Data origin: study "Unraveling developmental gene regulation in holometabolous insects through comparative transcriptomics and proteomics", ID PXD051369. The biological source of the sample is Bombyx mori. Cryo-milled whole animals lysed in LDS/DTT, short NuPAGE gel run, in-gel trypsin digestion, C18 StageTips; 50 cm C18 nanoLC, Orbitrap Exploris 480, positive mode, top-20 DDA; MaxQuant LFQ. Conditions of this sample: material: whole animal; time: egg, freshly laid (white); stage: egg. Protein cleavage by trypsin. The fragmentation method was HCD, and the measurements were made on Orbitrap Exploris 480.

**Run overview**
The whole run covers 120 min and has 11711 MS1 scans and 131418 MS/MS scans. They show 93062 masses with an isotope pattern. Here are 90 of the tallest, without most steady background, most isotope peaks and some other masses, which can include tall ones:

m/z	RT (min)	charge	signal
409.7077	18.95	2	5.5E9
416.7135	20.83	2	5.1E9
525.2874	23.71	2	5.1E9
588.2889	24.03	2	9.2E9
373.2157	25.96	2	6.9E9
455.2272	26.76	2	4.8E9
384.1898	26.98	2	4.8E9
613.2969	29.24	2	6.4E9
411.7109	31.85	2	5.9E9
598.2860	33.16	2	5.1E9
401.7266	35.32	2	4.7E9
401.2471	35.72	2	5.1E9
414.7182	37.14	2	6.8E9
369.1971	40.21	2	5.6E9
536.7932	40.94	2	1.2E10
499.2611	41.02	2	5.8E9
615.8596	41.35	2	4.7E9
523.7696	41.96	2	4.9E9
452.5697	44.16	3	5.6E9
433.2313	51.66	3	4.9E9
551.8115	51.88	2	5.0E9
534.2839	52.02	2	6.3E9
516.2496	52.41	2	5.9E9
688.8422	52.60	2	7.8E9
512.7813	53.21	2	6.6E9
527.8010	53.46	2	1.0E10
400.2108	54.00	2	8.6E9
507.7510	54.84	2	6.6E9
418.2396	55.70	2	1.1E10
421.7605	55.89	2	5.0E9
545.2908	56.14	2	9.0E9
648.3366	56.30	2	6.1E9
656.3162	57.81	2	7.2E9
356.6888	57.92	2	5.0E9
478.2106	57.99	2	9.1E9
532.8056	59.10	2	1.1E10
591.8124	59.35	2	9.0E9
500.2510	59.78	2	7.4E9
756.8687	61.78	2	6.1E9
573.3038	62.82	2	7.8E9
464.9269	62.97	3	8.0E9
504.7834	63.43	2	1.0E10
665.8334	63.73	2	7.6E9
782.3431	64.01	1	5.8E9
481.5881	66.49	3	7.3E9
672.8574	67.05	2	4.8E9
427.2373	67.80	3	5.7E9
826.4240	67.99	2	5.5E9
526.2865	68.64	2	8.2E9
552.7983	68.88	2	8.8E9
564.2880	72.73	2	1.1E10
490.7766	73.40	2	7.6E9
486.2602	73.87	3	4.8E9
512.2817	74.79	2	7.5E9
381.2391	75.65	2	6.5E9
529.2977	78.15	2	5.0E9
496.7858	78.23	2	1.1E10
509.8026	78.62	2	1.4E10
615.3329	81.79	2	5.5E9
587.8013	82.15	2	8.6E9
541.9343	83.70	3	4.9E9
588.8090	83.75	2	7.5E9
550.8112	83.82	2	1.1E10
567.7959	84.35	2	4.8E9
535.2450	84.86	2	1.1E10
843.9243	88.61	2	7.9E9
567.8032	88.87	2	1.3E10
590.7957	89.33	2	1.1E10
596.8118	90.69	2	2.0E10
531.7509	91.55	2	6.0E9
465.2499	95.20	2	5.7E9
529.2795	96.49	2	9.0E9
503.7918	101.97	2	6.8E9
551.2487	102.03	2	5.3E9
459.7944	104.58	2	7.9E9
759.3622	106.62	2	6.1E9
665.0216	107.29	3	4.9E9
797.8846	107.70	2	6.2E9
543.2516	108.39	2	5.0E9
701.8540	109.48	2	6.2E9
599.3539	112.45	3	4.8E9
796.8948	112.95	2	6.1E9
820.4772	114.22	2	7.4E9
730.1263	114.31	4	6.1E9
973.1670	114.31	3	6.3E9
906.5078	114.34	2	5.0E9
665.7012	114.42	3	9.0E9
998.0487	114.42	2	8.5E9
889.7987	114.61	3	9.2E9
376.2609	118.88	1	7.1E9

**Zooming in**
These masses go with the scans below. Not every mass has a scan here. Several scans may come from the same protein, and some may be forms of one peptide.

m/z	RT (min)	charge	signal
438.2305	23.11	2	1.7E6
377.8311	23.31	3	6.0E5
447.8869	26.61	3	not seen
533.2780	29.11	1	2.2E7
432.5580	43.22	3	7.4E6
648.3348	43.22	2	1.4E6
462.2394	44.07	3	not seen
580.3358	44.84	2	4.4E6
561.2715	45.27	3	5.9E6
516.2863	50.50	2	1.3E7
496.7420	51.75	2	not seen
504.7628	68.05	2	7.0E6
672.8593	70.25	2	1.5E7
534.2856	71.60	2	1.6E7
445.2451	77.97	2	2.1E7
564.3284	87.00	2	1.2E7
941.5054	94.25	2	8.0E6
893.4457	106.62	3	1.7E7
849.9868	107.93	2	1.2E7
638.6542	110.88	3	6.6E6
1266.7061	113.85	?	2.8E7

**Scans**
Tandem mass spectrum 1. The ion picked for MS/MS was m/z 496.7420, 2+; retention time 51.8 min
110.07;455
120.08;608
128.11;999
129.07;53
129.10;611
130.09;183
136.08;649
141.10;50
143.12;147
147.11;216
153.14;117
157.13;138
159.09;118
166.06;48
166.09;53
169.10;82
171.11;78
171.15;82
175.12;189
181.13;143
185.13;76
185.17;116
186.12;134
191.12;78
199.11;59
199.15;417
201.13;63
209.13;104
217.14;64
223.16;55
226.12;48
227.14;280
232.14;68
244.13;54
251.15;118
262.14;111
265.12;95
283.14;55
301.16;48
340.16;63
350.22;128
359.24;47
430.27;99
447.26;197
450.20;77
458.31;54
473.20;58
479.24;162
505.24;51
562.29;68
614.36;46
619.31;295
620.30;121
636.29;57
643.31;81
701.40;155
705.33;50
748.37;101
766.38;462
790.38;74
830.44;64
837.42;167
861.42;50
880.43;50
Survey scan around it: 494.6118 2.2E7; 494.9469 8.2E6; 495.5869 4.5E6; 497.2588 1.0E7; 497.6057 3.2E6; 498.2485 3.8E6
Peptide call: GIWSTDADK (good, 90%)
From: Staphylococcal nuclease domain-containing protein 1 (Tudor-SN, D9N4J4)
Annotated peaks: y1-H2O = 129.10; y1-NH3 = 130.09; a2 = 143.12; y1 = 147.11; imm. W = 159.09; b2 = 171.11; y2-H2O = 244.13; y2 = 262.14; y6 = 636.29

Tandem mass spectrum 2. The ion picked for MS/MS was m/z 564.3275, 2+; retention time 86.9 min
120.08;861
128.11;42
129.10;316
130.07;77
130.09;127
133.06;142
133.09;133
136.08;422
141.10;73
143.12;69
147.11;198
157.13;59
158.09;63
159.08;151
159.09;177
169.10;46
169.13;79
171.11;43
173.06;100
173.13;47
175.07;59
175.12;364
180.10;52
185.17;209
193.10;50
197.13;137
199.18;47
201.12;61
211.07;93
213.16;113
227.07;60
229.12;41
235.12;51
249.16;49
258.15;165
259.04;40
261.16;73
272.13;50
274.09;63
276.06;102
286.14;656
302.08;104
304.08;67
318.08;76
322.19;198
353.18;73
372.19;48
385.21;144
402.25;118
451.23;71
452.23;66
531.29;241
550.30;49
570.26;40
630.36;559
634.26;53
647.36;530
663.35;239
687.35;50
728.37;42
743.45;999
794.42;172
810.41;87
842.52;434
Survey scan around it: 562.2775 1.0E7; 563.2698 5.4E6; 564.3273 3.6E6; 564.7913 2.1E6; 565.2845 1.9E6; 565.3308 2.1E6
Peptide call: DGLVLVEQVR (firm, 99%)
From: Staphylococcal nuclease domain-containing protein 1 (Tudor-SN, D9N4J4)
Annotated peaks: y1-NH3 = 158.09; b2 = 173.06; y1 = 175.12; a3 = 258.15; b3 = 286.14; b4 = 385.21; y3 = 402.25; y4 = 531.29; y5 = 630.36; y6 = 743.45; y7 = 842.52

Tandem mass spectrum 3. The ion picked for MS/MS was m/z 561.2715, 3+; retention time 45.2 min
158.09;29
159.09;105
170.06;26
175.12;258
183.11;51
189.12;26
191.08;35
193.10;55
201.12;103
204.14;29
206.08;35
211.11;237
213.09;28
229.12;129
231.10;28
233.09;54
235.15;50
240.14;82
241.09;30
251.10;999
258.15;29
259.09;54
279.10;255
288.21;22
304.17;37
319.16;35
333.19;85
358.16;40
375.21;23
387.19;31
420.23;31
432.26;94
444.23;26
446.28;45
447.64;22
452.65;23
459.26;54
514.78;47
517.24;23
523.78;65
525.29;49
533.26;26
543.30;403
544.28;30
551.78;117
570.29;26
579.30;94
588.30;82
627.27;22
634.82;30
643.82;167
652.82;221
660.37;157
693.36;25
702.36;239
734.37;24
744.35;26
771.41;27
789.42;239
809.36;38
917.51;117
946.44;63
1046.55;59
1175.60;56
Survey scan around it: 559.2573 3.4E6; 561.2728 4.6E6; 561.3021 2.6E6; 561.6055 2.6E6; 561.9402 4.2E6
Peptide call: DYVEEEKEVEKER (firm, 99%)
From: Staphylococcal nuclease domain-containing protein 1 (Tudor-SN, D9N4J4)
Annotated peaks: y1-NH3 = 158.09; y1 = 175.12; VE-CO internal = 201.12; VE-H2O internal = 211.11; VE internal = 229.12; EE-CO internal = 231.10; EK-H2O internal = 240.14; EE-H2O internal = 241.09; a2 = 251.10; EK internal = 258.15; EE internal = 259.09; b2 = 279.10; y2 = 304.17; VEE internal = 358.16; EEK internal = 387.19; y3 = 432.26; y7^2 = 459.26; y8-H2O^2 = 514.78; y8^2 = 523.78; y4-H2O = 543.30; y9-H2O^2 = 579.30; y9^2 = 588.30; y10-H2O^2 = 643.82; y10^2 = 652.82; y5 = 660.37; y11-H2O^2 = 693.36; y11^2 = 702.36; y6-H2O = 771.41; y6 = 789.42; y7 = 917.51; y8 = 1046.55; y9 = 1175.60

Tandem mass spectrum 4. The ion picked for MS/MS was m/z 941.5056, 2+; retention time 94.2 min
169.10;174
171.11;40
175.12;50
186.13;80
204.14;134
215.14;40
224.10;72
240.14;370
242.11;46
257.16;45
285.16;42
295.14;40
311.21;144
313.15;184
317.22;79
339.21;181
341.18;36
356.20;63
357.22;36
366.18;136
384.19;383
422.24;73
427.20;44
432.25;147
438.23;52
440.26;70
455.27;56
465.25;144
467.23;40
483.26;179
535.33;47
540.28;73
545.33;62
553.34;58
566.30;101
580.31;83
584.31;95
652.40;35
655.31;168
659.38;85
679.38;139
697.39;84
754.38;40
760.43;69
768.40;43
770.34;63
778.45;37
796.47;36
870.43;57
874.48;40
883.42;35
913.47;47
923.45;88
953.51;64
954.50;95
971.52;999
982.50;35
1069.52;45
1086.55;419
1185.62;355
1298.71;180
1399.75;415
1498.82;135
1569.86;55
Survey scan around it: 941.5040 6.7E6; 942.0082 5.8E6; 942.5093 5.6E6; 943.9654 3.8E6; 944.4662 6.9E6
Peptide call: GSPAAVTLVDPNTNIDLGK (firm, 99%)
From: Staphylococcal nuclease domain-containing protein 1 (Tudor-SN, D9N4J4)
Annotated peaks: PA internal = 169.10; AV internal = 171.11; y2-H2O = 186.13; y2 = 204.14; TL internal = 215.14; b3-H2O = 224.10; PAA internal = 240.14; b3 = 242.11; a4 = 285.16; b4-H2O = 295.14; b4 = 313.15; y3 = 317.22; PAAV internal = 339.21; a5 = 356.20; b5-H2O = 366.18; b5 = 384.19; PNTN internal = 427.20; y4 = 432.25; PAAVT internal = 440.26; a6 = 455.27; b6-H2O = 465.25; b6 = 483.26; PNTNI internal = 540.28; y5 = 545.33; PAAVTL internal = 553.34; b7-H2O = 566.30; b7 = 584.31; PNTNID internal = 655.31; y6 = 659.38; b8-H2O = 679.38; b8 = 697.39; y7 = 760.43; b9-H2O = 778.45; b9 = 796.47; y8 = 874.48; y9-H2O = 953.51; y9-NH3 = 954.50; y9 = 971.52; y10-NH3 = 1069.52; y10 = 1086.55; y11 = 1185.62; y12 = 1298.71; y13 = 1399.75; y14 = 1498.82; y15 = 1569.86

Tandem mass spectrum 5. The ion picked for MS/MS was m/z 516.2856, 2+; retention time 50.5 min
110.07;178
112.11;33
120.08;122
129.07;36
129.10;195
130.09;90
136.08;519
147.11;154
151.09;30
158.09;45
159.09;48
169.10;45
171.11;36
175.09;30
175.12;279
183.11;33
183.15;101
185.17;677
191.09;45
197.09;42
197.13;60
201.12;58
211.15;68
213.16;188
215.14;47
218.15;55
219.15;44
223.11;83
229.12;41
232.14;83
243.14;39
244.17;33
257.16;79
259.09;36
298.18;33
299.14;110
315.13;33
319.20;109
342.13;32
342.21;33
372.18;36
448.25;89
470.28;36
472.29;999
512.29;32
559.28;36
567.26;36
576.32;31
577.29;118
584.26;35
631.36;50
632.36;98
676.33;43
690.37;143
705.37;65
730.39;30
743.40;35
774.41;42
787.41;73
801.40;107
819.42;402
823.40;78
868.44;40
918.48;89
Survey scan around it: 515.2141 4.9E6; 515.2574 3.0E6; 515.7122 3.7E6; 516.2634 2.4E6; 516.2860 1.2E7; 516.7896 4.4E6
Peptide call: LVEIEETAK (firm, 99%)
From: Staphylococcal nuclease domain-containing protein 1 (Tudor-SN, D9N4J4)
Annotated peaks: y1-H2O = 129.10; y1-NH3 = 130.09; y1 = 147.11; a2 = 185.17; y2-NH3 = 201.12; b2 = 213.16; y2 = 218.15; y3 = 319.20; b3 = 342.21; EIE internal = 372.18; y4 = 448.25; y5-H2O = 559.28; y5 = 577.29; y6 = 690.37; y7-H2O = 801.40; y7 = 819.42; y8 = 918.48

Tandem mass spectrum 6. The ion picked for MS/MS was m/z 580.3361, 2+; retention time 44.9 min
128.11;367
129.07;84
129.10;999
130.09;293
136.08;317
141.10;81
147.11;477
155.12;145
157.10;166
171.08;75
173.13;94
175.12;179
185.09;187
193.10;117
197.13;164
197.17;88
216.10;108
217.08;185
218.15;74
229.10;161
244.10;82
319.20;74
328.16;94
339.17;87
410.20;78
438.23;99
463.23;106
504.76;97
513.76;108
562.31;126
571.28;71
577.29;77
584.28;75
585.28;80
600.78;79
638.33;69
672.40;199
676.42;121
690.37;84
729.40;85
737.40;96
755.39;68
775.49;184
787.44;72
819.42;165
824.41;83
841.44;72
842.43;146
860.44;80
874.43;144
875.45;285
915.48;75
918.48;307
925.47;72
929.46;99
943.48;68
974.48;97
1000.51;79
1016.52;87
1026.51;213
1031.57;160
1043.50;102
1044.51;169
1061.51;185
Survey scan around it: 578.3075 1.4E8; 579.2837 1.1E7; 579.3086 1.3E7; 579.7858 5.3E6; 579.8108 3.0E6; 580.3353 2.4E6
Compared with scan 5, the neutral mass is about 128.10 Da heavier. Recurring here: scan 5's y1, y2, y3, y5, y6, y7 and y8.
Peptide call: KLVEIEETAK (firm, 99%)
From: Staphylococcal nuclease domain-containing protein 1 (Tudor-SN, D9N4J4)
Annotated peaks: y1-H2O = 129.10; y1-NH3 = 130.09; y1 = 147.11; y2 = 218.15; y3 = 319.20; y5 = 577.29; y6 = 690.37; y7 = 819.42; y8 = 918.48; y9 = 1031.57

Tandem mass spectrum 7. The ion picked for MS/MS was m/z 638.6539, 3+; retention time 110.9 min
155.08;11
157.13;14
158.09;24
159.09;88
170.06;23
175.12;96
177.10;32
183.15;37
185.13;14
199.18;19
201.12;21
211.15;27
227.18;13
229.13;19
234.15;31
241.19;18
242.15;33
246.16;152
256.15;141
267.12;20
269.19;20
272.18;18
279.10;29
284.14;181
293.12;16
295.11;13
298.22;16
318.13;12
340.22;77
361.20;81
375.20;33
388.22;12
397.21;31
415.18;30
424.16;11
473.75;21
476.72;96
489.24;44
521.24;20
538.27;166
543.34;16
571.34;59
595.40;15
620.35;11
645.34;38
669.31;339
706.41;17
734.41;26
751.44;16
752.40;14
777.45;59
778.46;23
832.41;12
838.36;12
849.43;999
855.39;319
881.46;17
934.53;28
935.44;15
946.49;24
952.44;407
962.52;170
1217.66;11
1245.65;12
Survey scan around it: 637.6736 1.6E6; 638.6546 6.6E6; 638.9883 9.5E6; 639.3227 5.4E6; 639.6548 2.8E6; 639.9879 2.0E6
Peptide call: GFRPLYDIPWMYEAR (firm, 99%)
From: Staphylococcal nuclease domain-containing protein 1 (Tudor-SN, D9N4J4)
Annotated peaks: y1-NH3 = 158.09; imm. W = 159.09; y1 = 175.12; a2 = 177.10; PL-CO internal = 183.15; PL internal = 211.15; y2-NH3 = 229.13; y2 = 246.16; PW-CO internal = 256.15; MY-CO internal = 267.12; YD internal = 279.10; PW internal = 284.14; YE internal = 293.12; MY internal = 295.11; WM internal = 318.13; b3 = 361.20; y3 = 375.20; PWM internal = 415.18; MYE internal = 424.16; y7^2 = 476.72; PLYD internal = 489.24; y4-NH3 = 521.24; y4 = 538.27; a5 = 543.34; b5 = 571.34; y5 = 669.31; a6 = 706.41; b6 = 734.41; y6-NH3 = 838.36; b7 = 849.43; y6 = 855.39; a8 = 934.53; y7 = 952.44; b8 = 962.52; a10 = 1217.66; b10 = 1245.65

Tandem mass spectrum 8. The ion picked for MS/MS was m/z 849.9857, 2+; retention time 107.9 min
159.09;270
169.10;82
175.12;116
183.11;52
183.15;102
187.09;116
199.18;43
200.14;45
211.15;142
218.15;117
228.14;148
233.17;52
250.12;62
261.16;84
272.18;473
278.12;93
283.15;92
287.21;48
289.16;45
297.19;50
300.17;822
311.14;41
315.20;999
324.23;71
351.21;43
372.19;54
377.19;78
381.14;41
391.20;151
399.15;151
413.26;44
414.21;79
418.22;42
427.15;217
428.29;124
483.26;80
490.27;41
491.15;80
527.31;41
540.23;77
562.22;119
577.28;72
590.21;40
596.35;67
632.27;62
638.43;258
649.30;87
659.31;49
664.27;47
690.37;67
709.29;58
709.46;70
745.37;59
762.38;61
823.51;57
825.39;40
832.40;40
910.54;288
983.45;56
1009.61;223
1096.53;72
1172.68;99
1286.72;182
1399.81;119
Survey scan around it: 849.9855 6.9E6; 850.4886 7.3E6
Peptide call: IWINYVSNAPIIPAK (firm, 99%)
From: Staphylococcal nuclease domain-containing protein 1 (Tudor-SN, D9N4J4)
Annotated peaks: imm. W = 159.09; AP internal = 169.10; PI-CO internal = 183.15; y2-H2O = 200.14; PI internal = 211.15; y2 = 218.15; IN internal = 228.14; NY-CO internal = 250.12; a2 = 272.18; NY internal = 278.12; y3-H2O = 297.19; b2 = 300.17; y3 = 315.20; PII internal = 324.23; VSNA internal = 372.19; NYV internal = 377.19; INY internal = 391.20; b3 = 413.26; WIN internal = 414.21; y4 = 428.29; INYV internal = 490.27; b4 = 527.31; WINY internal = 577.28; y6 = 638.43; b5 = 690.37; y7 = 709.46; y8 = 823.51; y9 = 910.54; y10 = 1009.61; y11 = 1172.68; y12 = 1286.72; y13 = 1399.81

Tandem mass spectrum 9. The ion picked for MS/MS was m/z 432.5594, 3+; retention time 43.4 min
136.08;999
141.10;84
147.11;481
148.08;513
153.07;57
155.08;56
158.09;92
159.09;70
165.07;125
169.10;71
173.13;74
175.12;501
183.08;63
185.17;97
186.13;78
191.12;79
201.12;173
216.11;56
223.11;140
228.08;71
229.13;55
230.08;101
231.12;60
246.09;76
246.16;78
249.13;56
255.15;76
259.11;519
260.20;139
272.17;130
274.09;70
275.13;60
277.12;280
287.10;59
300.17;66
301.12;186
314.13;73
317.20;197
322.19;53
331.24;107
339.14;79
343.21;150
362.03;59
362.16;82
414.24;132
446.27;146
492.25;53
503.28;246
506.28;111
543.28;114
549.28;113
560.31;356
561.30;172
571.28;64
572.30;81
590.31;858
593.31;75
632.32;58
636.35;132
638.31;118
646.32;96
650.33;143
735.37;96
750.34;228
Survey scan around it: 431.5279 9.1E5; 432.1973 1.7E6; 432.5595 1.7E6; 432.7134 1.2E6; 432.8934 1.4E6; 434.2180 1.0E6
Peptide call: NSHPLPGSYAPR (good, 90%)
From: Staphylococcal nuclease domain-containing protein 1 (Tudor-SN, D9N4J4)
Annotated peaks: imm. Y = 136.08; y1-NH3 = 158.09; y1 = 175.12; y2-NH3 = 255.15; y2 = 272.17; b3 = 339.14; y3 = 343.21; y4 = 506.28; b5 = 549.28; y5 = 593.31; y6-H2O = 632.32; y6 = 650.33

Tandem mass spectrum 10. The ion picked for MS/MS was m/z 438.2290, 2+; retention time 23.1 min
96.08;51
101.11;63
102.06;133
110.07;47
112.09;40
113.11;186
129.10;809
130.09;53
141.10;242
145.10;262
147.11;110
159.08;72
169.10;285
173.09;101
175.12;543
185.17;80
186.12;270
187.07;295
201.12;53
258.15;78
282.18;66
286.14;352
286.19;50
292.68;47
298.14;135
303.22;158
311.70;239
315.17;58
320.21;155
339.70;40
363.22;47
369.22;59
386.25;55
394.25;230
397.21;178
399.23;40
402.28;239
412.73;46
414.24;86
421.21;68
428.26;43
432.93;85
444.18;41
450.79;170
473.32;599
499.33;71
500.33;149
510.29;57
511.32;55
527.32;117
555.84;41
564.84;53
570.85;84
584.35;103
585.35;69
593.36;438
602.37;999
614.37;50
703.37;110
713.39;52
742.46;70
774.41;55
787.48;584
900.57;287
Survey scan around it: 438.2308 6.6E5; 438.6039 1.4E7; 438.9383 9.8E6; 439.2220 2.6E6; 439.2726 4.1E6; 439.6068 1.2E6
Peptide call: TAEENAIK (good, 90%)
From: Staphylococcal nuclease domain-containing protein 1 (Tudor-SN, D9N4J4)
Annotated peaks: imm. K = 101.11; imm. E = 102.06; y1-H2O = 129.10; y1-NH3 = 130.09; a2 = 145.10; y1 = 147.11; b2 = 173.09; y6 = 703.37; y7 = 774.41

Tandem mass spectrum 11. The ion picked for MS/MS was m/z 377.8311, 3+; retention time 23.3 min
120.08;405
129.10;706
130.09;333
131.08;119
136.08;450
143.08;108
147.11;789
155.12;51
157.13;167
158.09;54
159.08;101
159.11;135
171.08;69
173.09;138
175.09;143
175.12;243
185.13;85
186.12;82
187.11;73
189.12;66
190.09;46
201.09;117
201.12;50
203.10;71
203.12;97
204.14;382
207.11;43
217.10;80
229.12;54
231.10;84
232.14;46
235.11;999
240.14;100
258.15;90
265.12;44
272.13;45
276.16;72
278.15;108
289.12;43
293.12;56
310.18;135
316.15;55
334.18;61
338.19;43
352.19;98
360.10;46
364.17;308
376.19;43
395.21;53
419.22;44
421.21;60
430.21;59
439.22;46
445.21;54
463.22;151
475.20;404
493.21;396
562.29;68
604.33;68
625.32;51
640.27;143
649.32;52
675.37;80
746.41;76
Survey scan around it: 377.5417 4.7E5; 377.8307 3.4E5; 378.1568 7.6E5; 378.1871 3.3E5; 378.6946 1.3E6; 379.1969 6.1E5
Peptide call: no confident match

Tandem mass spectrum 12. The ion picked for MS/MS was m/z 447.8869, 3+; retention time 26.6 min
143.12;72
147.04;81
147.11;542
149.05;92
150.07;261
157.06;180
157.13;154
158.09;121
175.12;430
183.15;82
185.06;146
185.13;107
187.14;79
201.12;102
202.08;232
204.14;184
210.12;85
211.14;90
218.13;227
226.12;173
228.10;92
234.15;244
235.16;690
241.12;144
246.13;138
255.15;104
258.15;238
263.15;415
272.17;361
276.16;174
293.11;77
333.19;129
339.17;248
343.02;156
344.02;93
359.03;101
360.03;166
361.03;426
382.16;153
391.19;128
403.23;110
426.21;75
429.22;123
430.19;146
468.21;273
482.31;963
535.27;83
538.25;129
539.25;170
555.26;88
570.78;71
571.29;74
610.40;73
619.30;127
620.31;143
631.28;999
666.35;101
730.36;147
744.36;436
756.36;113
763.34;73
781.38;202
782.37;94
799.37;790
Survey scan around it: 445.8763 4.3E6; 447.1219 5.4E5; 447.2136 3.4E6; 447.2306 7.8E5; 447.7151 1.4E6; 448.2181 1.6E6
Peptide call: SNADDDNKPIPR (firm, 99%)
From: Staphylococcal nuclease domain-containing protein 1 (Tudor-SN, D9N4J4)
Annotated peaks: y1-NH3 = 158.09; y1 = 175.12; b2-NH3 = 185.06; b2 = 202.08; y2-NH3 = 255.15; y2 = 272.17; y4 = 482.31; y9^2 = 535.27; y10^2 = 570.78; y10^2 isotope = 571.29; y5 = 610.40; y11-NH3^2 = 619.30

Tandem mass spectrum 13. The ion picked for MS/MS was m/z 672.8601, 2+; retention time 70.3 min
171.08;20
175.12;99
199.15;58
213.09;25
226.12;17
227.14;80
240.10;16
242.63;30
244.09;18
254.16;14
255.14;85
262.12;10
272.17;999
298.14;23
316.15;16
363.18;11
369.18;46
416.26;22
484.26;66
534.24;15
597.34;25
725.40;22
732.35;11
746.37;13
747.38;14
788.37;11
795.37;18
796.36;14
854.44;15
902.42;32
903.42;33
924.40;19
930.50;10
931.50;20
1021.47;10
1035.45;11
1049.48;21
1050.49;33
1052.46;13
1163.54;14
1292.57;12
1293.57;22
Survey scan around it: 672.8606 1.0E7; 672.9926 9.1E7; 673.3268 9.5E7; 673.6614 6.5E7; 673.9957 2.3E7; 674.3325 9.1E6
Peptide call: no reliable match

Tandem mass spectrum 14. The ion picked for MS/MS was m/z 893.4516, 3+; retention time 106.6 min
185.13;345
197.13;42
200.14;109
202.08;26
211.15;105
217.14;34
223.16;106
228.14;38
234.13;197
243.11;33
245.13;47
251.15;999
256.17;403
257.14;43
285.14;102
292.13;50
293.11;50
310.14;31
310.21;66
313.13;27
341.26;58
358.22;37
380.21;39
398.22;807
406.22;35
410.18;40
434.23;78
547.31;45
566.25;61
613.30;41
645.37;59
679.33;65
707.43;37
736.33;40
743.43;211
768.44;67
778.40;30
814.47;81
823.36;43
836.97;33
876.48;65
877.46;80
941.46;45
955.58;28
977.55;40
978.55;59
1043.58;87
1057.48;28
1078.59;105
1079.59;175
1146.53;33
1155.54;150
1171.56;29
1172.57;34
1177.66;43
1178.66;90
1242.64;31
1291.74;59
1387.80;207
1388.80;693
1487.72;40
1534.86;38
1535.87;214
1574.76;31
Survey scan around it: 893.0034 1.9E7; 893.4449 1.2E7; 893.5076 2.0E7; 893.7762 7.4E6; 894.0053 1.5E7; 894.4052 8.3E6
Peptide call: LAALPVGTEHDSPFATEYVLC(cam)C(cam)VK as its M+1 isotope (good, 90%)
From: Staphylococcal nuclease domain-containing protein 1 (Tudor-SN, D9N4J4)
Annotated peaks: b2 = 185.13; b3 = 256.17; y3 = 406.22; y4 = 566.25; y5 = 679.33; y6 = 778.40; y7 = 941.46; y20-NH3^2 = 1146.53; y9 = 1171.56; y9 isotope = 1172.57

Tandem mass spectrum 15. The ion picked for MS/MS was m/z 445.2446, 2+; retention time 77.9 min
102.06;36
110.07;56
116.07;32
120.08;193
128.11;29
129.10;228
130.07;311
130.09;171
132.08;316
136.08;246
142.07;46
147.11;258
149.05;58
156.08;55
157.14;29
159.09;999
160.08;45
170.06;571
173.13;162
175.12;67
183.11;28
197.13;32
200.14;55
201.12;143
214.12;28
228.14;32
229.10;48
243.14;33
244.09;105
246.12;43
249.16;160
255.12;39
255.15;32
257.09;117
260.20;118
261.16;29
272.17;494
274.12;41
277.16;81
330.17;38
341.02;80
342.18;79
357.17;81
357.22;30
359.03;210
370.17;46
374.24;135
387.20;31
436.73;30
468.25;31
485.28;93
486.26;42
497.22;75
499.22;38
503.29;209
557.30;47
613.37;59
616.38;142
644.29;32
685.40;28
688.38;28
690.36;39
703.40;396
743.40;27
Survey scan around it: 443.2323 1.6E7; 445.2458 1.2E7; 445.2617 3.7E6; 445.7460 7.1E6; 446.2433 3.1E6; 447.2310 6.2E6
Peptide call: WSIENLK (firm, 99%)
From: Staphylococcal nuclease domain-containing protein 1 (Tudor-SN, D9N4J4)
Annotated peaks: imm. E = 102.06; y1-H2O = 129.10; y1-NH3 = 130.09; y1 = 147.11; imm. W = 159.09; a2 = 246.12; y2 = 260.20; b2 = 274.12; SIE internal = 330.17; y3 = 374.24; b3 = 387.20; precursor-NH3^2 = 436.73; y4-H2O = 485.28; y4-NH3 = 486.26; y4 = 503.29; y5 = 616.38; y6-H2O = 685.40; y6 = 703.40

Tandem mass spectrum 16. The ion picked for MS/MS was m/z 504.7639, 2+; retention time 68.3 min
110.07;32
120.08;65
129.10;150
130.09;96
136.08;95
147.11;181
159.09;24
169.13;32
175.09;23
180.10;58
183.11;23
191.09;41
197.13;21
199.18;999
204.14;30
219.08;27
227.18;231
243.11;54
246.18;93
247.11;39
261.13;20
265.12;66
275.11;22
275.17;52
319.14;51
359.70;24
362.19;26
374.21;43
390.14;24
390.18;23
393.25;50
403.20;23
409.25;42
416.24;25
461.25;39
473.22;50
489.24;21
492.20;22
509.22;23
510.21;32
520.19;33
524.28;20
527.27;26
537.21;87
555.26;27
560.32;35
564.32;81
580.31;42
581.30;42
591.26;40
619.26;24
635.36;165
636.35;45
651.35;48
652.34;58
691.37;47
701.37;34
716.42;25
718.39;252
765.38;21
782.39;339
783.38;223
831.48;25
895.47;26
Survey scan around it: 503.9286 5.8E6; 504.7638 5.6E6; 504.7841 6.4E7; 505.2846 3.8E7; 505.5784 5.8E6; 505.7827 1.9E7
Peptide call: EYGVVWAGK (good, 90%)
From: Staphylococcal nuclease domain-containing protein 1 (Tudor-SN, D9N4J4)
Annotated peaks: y1-H2O = 129.10; y1-NH3 = 130.09; imm. Y = 136.08; y1 = 147.11; imm. W = 159.09; y2 = 204.14; a2 = 265.12; b2-H2O = 275.11; y3 = 275.17; y4 = 461.25; y5 = 560.32; y7 = 716.42
Probable second peptide in the scan: LIM(ox)AGNFVK, 2+, precursor 504.78. Ions: b2 = 227.18; y2 = 246.18; b3 = 374.21; y3 = 393.25; y5 = 564.32; y6 = 635.36; y7 = 782.39; y8 = 895.47

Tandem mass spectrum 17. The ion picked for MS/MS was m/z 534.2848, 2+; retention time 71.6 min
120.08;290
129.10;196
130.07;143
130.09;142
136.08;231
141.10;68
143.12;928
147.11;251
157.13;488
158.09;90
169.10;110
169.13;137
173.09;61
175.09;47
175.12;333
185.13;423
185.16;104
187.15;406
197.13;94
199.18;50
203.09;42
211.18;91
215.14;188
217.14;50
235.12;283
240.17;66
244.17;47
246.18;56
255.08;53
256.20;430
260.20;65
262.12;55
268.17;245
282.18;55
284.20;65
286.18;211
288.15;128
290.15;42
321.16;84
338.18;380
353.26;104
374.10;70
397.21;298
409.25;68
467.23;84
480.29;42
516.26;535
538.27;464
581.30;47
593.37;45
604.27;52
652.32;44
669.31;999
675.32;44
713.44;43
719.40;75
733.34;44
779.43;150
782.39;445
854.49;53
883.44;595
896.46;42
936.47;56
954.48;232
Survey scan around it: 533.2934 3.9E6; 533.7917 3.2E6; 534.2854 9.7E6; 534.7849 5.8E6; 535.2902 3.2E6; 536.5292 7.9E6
Peptide call: LATLMAEYR (firm, 99%)
From: Staphylococcal nuclease domain-containing protein 1 (Tudor-SN, D9N4J4)
Annotated peaks: imm. Y = 136.08; a2 = 157.13; y1-NH3 = 158.09; AT internal = 173.09; MA-CO internal = 175.09; y1 = 175.12; b2 = 185.13; TL-CO internal = 187.15; TL-H2O internal = 197.13; MA internal = 203.09; TL internal = 215.14; b3-H2O = 268.17; b3 = 286.18; y2-NH3 = 321.16; y2 = 338.18; y3 = 467.23; y4 = 538.27; y5 = 669.31; y6 = 782.39; y7 = 883.44; y8-H2O = 936.47; y8 = 954.48

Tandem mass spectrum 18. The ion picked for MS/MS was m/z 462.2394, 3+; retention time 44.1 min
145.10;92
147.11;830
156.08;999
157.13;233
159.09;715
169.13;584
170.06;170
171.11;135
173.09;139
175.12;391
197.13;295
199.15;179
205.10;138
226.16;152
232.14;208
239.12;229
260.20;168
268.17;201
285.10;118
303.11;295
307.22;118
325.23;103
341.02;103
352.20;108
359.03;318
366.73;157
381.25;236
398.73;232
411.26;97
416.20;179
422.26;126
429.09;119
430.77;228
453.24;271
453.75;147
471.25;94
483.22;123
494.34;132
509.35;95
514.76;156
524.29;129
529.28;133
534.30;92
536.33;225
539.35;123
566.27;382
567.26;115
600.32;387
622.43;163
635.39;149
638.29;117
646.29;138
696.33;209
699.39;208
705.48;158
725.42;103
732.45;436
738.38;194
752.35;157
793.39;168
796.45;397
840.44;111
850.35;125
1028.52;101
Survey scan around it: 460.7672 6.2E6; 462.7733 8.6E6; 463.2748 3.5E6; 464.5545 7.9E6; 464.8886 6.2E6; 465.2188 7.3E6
Against scan 1, this peptide measures about 392.23 Da heavier. Shared peaks include that scan's b2. Moved by the same mass: that scan's y1 to 539.35 (y4 here), y6 to 1028.52 (y9 here).
Peptide call: GIWSTDADKHVR (good, 90%)
From: Staphylococcal nuclease domain-containing protein 1 (Tudor-SN, D9N4J4)
Annotated peaks: imm. W = 159.09; b2 = 171.11; y1 = 175.12; y8^2 = 471.25; y9^2 = 514.76; y4 = 539.35; y6 = 725.42; y7 = 840.44; y9 = 1028.52

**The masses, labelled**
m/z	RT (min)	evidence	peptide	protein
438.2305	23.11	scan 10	TAEENAIK	Tudor-SN
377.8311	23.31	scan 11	unassigned	-
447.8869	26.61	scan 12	SNADDDNKPIPR	Tudor-SN
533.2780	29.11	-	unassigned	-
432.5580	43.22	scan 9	NSHPLPGSYAPR	Tudor-SN
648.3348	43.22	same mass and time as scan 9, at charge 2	NSHPLPGSYAPR	Tudor-SN
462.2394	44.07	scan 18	GIWSTDADKHVR	Tudor-SN
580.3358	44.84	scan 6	KLVEIEETAK	Tudor-SN
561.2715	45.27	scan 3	DYVEEEKEVEKER	Tudor-SN
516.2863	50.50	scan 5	LVEIEETAK	Tudor-SN
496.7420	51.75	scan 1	GIWSTDADK	Tudor-SN
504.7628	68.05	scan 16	EYGVVWAGK	Tudor-SN
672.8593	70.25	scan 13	unassigned	-
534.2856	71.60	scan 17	LATLMAEYR	Tudor-SN
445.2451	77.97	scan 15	WSIENLK	Tudor-SN
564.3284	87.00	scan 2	DGLVLVEQVR	Tudor-SN
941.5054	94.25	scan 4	GSPAAVTLVDPNTNIDLGK	Tudor-SN
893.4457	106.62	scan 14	LAALPVGTEHDSPFATEYVLC(cam)C(cam)VK as its M+1 isotope	Tudor-SN
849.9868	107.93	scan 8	IWINYVSNAPIIPAK	Tudor-SN
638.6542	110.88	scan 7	GFRPLYDIPWMYEAR	Tudor-SN
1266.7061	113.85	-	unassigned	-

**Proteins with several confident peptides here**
- Scans 1, 2, 3, 4, 5, 6, 7, 8, 9, 10, 12, 14, 15, 16, 17 and 18: 16 peptides of Staphylococcal nuclease domain-containing protein 1 (Tudor-SN, D9N4J4). These scans cover residues 98-106, 138-147, 152-163, 167-173, 304-318, 359-370, 373-387, 624-631, 639-651, 700-711, 758-781, 813-831, 836-845 and 849-857 of its 888 residues.